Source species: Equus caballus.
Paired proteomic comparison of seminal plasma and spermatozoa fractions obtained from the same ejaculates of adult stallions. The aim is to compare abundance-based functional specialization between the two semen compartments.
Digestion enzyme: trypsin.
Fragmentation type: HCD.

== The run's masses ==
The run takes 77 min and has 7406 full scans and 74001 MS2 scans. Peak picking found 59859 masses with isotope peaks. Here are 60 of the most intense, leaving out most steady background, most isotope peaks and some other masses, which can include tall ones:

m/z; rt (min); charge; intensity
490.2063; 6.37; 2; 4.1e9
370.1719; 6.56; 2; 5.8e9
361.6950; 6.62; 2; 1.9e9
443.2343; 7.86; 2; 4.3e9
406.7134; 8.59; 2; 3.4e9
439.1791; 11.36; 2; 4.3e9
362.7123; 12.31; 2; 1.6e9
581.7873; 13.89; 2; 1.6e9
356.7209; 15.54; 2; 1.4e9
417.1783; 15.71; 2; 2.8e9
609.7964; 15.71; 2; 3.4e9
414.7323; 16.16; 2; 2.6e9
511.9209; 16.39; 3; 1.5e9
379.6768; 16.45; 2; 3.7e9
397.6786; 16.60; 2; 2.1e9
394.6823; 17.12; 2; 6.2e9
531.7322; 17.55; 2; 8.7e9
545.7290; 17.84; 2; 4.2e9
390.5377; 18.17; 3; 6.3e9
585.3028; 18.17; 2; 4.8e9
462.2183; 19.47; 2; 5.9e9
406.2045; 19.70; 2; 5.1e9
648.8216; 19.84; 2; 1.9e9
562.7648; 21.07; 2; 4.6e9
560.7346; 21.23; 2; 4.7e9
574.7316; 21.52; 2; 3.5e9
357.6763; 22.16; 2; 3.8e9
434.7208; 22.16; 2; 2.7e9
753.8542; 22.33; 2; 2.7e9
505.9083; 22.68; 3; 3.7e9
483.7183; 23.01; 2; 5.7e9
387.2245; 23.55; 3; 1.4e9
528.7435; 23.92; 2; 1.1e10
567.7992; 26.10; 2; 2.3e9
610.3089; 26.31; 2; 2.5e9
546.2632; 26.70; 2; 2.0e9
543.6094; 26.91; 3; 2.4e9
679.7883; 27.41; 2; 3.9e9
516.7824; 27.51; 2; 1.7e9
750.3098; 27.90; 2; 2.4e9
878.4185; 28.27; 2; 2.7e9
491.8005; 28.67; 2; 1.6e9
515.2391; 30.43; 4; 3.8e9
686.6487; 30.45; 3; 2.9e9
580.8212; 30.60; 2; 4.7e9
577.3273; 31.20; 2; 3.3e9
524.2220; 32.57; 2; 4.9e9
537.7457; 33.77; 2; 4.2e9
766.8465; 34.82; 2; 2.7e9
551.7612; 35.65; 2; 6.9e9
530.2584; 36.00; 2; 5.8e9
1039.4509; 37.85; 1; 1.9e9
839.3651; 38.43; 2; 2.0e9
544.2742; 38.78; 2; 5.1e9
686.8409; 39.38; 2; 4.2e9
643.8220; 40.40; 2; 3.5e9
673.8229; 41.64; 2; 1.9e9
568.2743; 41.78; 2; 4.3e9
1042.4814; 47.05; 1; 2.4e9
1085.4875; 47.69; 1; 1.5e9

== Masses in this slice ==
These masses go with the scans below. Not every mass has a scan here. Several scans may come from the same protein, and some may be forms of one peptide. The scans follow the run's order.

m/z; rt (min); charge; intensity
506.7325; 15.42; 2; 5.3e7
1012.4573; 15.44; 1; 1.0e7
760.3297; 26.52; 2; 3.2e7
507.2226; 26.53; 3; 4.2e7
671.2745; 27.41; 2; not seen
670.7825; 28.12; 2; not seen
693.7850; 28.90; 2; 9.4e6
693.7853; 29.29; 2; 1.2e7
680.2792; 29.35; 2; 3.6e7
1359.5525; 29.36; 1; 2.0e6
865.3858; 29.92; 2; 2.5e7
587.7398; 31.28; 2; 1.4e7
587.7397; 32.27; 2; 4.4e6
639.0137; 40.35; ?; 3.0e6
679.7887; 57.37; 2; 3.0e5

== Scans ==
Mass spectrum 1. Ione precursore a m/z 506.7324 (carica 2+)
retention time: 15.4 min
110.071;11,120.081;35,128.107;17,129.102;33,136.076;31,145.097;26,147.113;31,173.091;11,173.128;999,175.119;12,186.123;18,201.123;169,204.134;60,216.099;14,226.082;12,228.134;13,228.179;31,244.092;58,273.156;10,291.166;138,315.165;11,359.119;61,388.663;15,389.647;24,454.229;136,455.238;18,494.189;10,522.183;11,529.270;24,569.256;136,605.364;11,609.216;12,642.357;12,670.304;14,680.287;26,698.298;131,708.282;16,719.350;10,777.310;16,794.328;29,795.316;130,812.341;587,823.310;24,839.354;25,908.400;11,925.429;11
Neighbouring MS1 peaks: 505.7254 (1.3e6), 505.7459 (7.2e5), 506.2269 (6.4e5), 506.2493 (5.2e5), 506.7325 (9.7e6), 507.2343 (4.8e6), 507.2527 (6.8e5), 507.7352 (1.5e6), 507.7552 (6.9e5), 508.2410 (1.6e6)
Best match: SLNEDYSGK, high
Peaks accounted for:
* 147.11 = y1
* 204.13 = y2
* 291.17 = y3
* 454.23 = y4
* 569.26 = y5
* 698.30 = y6
* 812.34 = y7
* 925.43 = y8
* 201.12 = b2
* 315.17 = b3
* 129.10 = y1-H2O
* 186.12 = y2-H2O
* 273.16 = y3-H2O
* 680.29 = y6-H2O
* 794.33 = y7-H2O
* 795.32 = y7-NH3
* 908.40 = y8-NH3
* 173.13 = a2
* 216.10 = int(NE-CO)
* 226.08 = int(NE-H2O)
* 228.13 = int(LN)
* 244.09 = int(NE)
* 359.12 = int(NED)
* 522.18 = int(NEDY)
* 136.08 = immonium Y

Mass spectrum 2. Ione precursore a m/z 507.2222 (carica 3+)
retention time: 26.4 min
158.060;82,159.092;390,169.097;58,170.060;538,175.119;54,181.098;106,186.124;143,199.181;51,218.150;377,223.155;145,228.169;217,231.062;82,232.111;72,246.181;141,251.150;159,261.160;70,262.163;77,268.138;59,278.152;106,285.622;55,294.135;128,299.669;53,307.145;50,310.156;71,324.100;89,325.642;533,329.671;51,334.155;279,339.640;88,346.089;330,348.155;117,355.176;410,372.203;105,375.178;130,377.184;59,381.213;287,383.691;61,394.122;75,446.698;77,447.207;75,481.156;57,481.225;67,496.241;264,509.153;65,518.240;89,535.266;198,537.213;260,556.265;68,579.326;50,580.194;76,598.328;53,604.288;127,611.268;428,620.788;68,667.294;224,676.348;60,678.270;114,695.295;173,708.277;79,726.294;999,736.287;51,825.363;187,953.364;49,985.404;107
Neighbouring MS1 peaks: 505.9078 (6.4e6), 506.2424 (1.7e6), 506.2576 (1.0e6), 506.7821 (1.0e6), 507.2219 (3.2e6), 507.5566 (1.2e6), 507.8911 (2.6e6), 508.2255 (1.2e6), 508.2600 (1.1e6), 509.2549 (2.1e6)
Best match: WK(cam)YC(cam)VDDDYAK, fairly high
Peaks accounted for:
* 218.15 = y2
* 381.21 = y3
* 496.24 = y4
* 611.27 = y5
* 726.29 = y6
* 825.36 = y7
* 985.40 = y8
* 667.29 = y10++
* 372.20 = b2
* 535.27 = b3
* 268.14 = b3++
* 695.30 = b4
* 348.16 = b4++
* 708.28 = y6-H2O
* 355.18 = b2-NH3
* 518.24 = b3-NH3
* 678.27 = b4-NH3
* 339.64 = b4-NH3++
* 231.06 = int(DD)
* 324.10 = int(YC(cam))
* 346.09 = int(DDD)
* 394.12 = int(DDY)
* 509.15 = int(DDDY)
* 159.09 = immonium W

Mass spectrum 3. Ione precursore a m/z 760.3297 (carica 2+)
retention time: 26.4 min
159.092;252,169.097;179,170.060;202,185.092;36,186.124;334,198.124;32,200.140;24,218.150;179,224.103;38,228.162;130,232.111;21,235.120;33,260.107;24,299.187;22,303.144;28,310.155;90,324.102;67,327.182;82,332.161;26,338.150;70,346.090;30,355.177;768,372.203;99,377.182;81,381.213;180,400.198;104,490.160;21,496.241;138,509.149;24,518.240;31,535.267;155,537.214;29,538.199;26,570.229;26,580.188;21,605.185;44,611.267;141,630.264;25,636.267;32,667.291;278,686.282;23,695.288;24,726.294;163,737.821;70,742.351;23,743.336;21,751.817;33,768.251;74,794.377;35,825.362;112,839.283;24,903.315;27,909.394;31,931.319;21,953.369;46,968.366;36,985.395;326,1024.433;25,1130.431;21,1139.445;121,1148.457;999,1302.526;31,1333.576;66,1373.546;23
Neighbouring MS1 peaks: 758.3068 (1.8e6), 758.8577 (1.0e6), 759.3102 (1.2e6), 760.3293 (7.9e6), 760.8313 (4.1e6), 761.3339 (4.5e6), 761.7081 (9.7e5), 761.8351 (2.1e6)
Same neutral mass as scan 2, in a different charge state and at about the same time. The peaks in common include that scan's y2, y3, y4, y5, y6, y7, y8 and y10++.
Best match: WK(cam)YC(cam)VDDDYAK, fairly high
Peaks accounted for:
* 218.15 = y2
* 381.21 = y3
* 496.24 = y4
* 611.27 = y5
* 726.29 = y6
* 825.36 = y7
* 985.40 = y8
* 1148.46 = y9
* 1333.58 = y10
* 667.29 = y10++
* 372.20 = b2
* 535.27 = b3
* 909.39 = b6
* 1139.45 = b8
* 570.23 = b8++
* 1373.55 = b10
* 200.14 = y2-H2O
* 968.37 = y8-NH3
* 355.18 = b2-NH3
* 518.24 = b3-NH3
* 751.82 = prec-NH3++
* 232.11 = int(C(cam)V-CO)
* 260.11 = int(C(cam)V)
* 324.10 = int(YC(cam))
* 346.09 = int(DDD)
* 490.16 = int(C(cam)VDD)
* 509.15 = int(DDDY)
* 538.20 = int(YC(cam)VD)
* 159.09 = immonium W

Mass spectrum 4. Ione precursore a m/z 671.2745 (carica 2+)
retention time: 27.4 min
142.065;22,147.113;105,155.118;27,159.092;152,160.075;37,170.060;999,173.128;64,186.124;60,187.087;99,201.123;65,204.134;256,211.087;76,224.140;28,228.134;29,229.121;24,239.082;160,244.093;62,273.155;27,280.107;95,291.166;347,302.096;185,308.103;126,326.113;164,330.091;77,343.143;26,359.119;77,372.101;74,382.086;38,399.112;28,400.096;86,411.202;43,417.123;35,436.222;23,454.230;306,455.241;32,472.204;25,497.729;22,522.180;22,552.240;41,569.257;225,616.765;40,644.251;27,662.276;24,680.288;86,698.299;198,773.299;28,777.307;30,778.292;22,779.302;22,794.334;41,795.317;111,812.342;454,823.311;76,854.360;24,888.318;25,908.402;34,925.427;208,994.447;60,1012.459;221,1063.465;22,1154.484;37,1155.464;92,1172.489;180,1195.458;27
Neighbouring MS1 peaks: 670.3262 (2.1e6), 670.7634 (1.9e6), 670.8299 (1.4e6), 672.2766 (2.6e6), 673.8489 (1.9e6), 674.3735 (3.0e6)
Best match: unassigned

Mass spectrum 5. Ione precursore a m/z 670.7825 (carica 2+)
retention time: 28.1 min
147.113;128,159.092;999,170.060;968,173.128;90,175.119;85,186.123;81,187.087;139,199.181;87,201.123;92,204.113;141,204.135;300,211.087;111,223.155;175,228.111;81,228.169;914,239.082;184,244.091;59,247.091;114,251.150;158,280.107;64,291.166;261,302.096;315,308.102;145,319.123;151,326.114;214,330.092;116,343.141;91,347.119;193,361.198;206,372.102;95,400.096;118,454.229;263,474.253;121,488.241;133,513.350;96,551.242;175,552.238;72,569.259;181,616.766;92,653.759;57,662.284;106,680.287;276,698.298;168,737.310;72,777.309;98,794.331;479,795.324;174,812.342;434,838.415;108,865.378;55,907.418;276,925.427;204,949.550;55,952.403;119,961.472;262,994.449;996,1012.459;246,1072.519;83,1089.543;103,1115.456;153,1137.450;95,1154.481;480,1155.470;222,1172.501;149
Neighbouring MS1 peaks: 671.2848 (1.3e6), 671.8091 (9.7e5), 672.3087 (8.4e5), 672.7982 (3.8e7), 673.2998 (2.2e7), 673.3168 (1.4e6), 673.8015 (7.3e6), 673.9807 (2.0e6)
Best match: no confident match

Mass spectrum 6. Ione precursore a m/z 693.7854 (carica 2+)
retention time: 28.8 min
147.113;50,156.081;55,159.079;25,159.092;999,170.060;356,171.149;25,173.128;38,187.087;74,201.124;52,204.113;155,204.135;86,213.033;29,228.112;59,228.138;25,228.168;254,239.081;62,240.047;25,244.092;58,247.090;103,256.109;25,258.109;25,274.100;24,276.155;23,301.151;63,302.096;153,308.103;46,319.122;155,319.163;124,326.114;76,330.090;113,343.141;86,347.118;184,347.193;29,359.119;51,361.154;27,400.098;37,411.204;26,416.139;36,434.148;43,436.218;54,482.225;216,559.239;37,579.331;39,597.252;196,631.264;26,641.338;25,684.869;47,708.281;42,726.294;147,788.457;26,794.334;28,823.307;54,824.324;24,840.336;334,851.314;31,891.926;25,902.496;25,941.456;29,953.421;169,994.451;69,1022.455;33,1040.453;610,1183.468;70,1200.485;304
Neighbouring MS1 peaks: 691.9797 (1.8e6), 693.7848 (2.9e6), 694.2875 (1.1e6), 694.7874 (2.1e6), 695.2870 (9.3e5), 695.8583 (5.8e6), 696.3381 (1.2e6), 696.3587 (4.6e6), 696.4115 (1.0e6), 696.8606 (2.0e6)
Best match: WC(cam)SLNEDYS(fo)GK, fairly high
Peaks accounted for:
* 147.11 = y1
* 204.14 = y2
* 319.16 = y3
* 482.23 = y4
* 597.25 = y5
* 726.29 = y6
* 840.34 = y7
* 953.42 = y8
* 1040.45 = y9
* 1200.49 = y10
* 347.12 = b2
* 434.15 = b3
* 301.15 = y3-H2O
* 708.28 = y6-H2O
* 823.31 = y7-NH3
* 1183.47 = y10-NH3
* 416.14 = b3-H2O
* 319.12 = a2
* 173.13 = int(SL-CO)
* 201.12 = int(SL)
* 244.09 = int(NE)
* 343.14 = int(C(cam)SL-H2O)
* 359.12 = int(NED)
* 361.15 = int(C(cam)SL)
* 159.09 = immonium W

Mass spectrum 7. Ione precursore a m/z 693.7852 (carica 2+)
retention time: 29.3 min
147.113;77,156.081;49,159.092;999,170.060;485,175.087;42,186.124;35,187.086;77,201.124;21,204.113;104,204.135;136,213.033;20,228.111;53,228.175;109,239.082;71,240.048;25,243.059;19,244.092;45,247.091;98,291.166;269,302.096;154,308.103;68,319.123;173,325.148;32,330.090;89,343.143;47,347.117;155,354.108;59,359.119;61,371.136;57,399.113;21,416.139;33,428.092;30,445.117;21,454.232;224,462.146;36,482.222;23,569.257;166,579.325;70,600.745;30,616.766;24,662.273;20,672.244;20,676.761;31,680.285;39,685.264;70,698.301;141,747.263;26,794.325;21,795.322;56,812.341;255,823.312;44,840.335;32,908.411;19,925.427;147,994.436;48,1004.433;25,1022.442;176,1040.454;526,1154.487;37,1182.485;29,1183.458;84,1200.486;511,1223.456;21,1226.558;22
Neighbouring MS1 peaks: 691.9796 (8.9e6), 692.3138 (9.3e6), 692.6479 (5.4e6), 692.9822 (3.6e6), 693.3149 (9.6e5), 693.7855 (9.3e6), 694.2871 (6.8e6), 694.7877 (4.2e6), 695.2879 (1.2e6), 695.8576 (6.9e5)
Same precursor as scan 6. A modification may sit on another residue here, which would move the fragments between the two sites. Shared peaks include that scan's b2, y1, y2, y9 and y10.
Best match: WC(cam)S(fo)LNEDYSGK, fairly high
Peaks accounted for:
* 147.11 = y1
* 204.14 = y2
* 291.17 = y3
* 454.23 = y4
* 569.26 = y5
* 698.30 = y6
* 812.34 = y7
* 925.43 = y8
* 1040.45 = y9
* 1200.49 = y10
* 600.75 = y10++
* 347.12 = b2
* 462.15 = b3
* 186.12 = y2-H2O
* 680.29 = y6-H2O
* 794.33 = y7-H2O
* 795.32 = y7-NH3
* 1022.44 = y9-H2O
* 1182.49 = y10-H2O
* 672.24 = b5-NH3
* 319.12 = a2
* 244.09 = int(NE)
* 359.12 = int(NED)
* 159.09 = immonium W

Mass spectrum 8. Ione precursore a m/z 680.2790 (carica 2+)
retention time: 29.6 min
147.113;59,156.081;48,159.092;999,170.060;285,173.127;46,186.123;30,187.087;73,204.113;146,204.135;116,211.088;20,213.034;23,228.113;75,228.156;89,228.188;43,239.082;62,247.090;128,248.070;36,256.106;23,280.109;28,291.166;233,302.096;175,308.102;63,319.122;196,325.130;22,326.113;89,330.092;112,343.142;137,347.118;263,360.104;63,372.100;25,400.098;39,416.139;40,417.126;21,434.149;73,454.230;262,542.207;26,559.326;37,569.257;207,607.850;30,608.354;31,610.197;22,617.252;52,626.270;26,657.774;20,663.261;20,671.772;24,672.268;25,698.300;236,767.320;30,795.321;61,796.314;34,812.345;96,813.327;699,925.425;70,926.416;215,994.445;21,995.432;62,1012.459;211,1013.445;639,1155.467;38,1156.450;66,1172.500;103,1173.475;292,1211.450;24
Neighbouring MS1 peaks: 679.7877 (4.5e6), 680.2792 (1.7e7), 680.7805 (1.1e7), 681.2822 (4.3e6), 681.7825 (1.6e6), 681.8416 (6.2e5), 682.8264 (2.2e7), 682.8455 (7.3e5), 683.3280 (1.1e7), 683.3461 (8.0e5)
Relative to scan 7, this peptide measures about 27.01 Da lighter. Recurring here: scan 7's b2, y1, y2, y3, y4, y5 and y6. Moved by the same mass: that scan's y9 to 1013.45, y10 to 1173.48.
Best match: WC(cam)SLN(deam)EDYSGK, high
Peaks accounted for:
* 147.11 = y1
* 204.14 = y2
* 291.17 = y3
* 454.23 = y4
* 569.26 = y5
* 698.30 = y6
* 813.33 = y7
* 926.42 = y8
* 1013.45 = y9
* 1173.48 = y10
* 347.12 = b2
* 434.15 = b3
* 186.12 = y2-H2O
* 795.32 = y7-H2O
* 995.43 = y9-H2O
* 1155.47 = y10-H2O
* 1156.45 = y10-NH3
* 416.14 = b3-H2O
* 319.12 = a2
* 671.77 = prec-NH3++
* 248.07 = int(C(cam)S)
* 360.10 = int(N(deam)ED)
* 159.09 = immonium W
* 672.27 = prec-NH3++ 13C

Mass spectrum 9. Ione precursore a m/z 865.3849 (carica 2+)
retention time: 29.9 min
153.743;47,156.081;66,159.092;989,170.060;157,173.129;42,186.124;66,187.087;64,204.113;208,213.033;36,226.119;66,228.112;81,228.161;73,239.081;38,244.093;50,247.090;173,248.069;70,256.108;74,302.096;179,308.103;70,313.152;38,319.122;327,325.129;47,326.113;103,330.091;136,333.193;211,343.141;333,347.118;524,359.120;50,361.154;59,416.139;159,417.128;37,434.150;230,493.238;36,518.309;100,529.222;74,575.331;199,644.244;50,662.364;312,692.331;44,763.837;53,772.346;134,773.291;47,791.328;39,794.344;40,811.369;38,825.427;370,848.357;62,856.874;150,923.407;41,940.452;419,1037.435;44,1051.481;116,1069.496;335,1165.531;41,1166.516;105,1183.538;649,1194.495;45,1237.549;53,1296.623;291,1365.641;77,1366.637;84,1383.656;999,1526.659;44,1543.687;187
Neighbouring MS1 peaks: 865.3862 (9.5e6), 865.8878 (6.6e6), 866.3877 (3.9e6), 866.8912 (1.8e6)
Relative to scan 6, the neutral mass is about 343.20 Da heavier. The peaks in common include scan 6's b2 and b3. Shifted by that mass: scan 6's y3 to 662.36 (y5 here), y4 to 825.43 (y6 here), y5 to 940.45 (y7 here), y6 to 1069.50 (y8 here), y7 to 1183.54 (y9 here).
Best match: WC(cam)SLNEDYSGK(cam)WK, fairly high
Peaks accounted for:
* 333.19 = y2
* 518.31 = y3
* 575.33 = y4
* 662.36 = y5
* 825.43 = y6
* 940.45 = y7
* 1069.50 = y8
* 1183.54 = y9
* 1296.62 = y10
* 1383.66 = y11
* 692.33 = y11++
* 1543.69 = y12
* 772.35 = y12++
* 347.12 = b2
* 434.15 = b3
* 1051.48 = y8-H2O
* 1165.53 = y9-H2O
* 1166.52 = y9-NH3
* 1365.64 = y11-H2O
* 1366.64 = y11-NH3
* 1526.66 = y12-NH3
* 763.84 = y12-NH3++
* 416.14 = b3-H2O
* 529.22 = b4-H2O
* 644.24 = b5-NH3
* 773.29 = b6-NH3
* 319.12 = a2
* 856.87 = prec-NH3++
* 244.09 = int(NE)
* 248.07 = int(C(cam)S)
* 343.14 = int(C(cam)SL-H2O)
* 359.12 = int(NED)
* 361.15 = int(C(cam)SL)
* 493.24 = int(YSGK(cam))
* 159.09 = immonium W

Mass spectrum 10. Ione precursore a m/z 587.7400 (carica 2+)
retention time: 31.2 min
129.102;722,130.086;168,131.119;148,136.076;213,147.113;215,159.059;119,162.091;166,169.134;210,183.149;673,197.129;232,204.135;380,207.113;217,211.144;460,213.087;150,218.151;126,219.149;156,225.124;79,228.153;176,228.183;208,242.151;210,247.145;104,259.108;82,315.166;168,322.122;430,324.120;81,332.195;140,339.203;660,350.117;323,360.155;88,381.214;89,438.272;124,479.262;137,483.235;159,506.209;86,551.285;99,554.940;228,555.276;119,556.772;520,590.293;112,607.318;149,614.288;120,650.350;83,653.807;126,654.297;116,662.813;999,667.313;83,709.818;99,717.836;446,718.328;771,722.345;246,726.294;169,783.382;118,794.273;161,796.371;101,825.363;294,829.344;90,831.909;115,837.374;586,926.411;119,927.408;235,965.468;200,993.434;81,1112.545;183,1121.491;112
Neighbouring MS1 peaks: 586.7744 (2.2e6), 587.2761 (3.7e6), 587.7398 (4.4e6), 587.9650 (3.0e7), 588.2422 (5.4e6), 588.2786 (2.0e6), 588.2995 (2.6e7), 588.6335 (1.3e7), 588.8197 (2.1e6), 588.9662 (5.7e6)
Relative to scan 2, this peptide measures about 345.18 Da lighter. Recurring here: that scan's y2, y3, y6 and y7. Moved by the same mass: that scan's b4 to 350.12 (b2 here).
Best match: (+26)-YC(cam)VDDDYAK, medium
Peaks accounted for:
* 147.11 = y1
* 218.15 = y2
* 381.21 = y3
* 726.29 = y6
* 825.36 = y7
* 350.12 = b2
* 794.27 = b6
* 129.10 = y1-H2O
* 130.09 = y1-NH3
* 162.09 = a1
* 322.12 = a2
* 136.08 = immonium Y

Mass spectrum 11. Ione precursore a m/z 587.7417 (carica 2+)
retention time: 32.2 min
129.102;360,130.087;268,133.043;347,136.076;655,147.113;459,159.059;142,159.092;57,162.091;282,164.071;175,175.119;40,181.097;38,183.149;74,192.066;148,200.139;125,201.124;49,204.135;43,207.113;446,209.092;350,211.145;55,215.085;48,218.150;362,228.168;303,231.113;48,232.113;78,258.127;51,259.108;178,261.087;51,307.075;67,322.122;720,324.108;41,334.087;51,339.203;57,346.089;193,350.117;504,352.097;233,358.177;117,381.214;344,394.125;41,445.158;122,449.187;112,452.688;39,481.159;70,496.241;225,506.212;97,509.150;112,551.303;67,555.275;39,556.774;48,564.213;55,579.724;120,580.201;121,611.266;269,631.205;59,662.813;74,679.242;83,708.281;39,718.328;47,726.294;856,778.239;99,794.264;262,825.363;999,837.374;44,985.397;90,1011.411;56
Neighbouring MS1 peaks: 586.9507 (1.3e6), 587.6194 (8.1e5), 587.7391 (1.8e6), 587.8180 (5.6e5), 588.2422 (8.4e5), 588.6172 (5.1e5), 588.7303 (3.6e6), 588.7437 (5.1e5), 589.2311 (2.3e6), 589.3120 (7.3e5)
Relative to scan 2, this peptide measures about 345.18 Da lighter. Shared peaks include scan 2's y2, y3, y4, y5, y6, y7 and y8. Moved by the same mass: that scan's b4 to 350.12 (b2 here).
Best match: (+26)-YC(cam)VDDDYAK, fairly high
Peaks accounted for:
* 147.11 = y1
* 218.15 = y2
* 381.21 = y3
* 496.24 = y4
* 611.27 = y5
* 726.29 = y6
* 825.36 = y7
* 985.40 = y8
* 350.12 = b2
* 449.19 = b3
* 564.21 = b4
* 679.24 = b5
* 794.26 = b6
* 129.10 = y1-H2O
* 130.09 = y1-NH3
* 200.14 = y2-H2O
* 201.12 = y2-NH3
* 708.28 = y6-H2O
* 162.09 = a1
* 322.12 = a2
* 346.09 = int(DDD)
* 394.13 = int(DDY)
* 445.16 = int(VDDD)
* 509.15 = int(DDDY)
* 133.04 = immonium C(cam)
* 136.08 = immonium Y

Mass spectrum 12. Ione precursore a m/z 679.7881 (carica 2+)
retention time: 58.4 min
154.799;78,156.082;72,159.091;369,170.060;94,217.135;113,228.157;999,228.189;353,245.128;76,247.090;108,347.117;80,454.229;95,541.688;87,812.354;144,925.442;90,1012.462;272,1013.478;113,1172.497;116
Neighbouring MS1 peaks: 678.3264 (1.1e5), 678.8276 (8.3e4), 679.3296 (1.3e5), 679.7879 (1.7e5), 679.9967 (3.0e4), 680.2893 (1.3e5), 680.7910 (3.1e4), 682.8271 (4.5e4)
Relative to scan 8, this peptide measures about 0.98 Da lighter. Recurring here: that scan's b2 and y4. Shifted by that mass: scan 8's y7 to 812.35, y8 to 925.44, y9 to 1012.46, y10 to 1172.50.
Best match: WC(cam)SLNEDYSGK, high
Peaks accounted for:
* 454.23 = y4
* 812.35 = y7
* 925.44 = y8
* 1012.46 = y9
* 1172.50 = y10
* 347.12 = b2
* 159.09 = immonium W

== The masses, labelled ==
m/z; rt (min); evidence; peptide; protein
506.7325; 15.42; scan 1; SLNEDYSGK; Fibronectin type-II domain-containing protein (A0A3Q2I719)
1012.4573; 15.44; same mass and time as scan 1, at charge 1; SLNEDYSGK; Fibronectin type-II domain-containing protein (A0A3Q2I719)
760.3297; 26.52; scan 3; WK(cam)YC(cam)VDDDYAK; Fibronectin type-II domain-containing protein (A0A3Q2I719)
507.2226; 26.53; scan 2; WK(cam)YC(cam)VDDDYAK; Fibronectin type-II domain-containing protein (A0A3Q2I719)
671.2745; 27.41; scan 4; not assigned; -
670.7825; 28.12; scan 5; not assigned; -
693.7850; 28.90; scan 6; WC(cam)SLNEDYS(fo)GK; Fibronectin type-II domain-containing protein (A0A3Q2I719)
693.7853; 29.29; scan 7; WC(cam)S(fo)LNEDYSGK; Fibronectin type-II domain-containing protein (A0A3Q2I719)
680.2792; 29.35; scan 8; WC(cam)SLN(deam)EDYSGK; Fibronectin type-II domain-containing protein (A0A3Q2I719)
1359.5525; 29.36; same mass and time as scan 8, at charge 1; WC(cam)SLN(deam)EDYSGK; Fibronectin type-II domain-containing protein (A0A3Q2I719)
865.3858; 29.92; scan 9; WC(cam)SLNEDYSGK(cam)WK; Fibronectin type-II domain-containing protein (A0A3Q2I719)
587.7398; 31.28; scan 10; (+26)-YC(cam)VDDDYAK (uncertain); Fibronectin type-II domain-containing protein (A0A3Q2I719), if the peptide is right
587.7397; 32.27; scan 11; (+26)-YC(cam)VDDDYAK; Fibronectin type-II domain-containing protein (A0A3Q2I719)
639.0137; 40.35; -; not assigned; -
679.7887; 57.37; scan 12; WC(cam)SLNEDYSGK; Fibronectin type-II domain-containing protein (A0A3Q2I719)

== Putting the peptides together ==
- Scans 1, 2, 3, 6, 7, 8, 9, 11 and 12: 5 peptides of Fibronectin type-II domain-containing protein (A0A3Q2I719). These scans cover residues 76-97 of its 139 residues. Scan 10 may belong here too.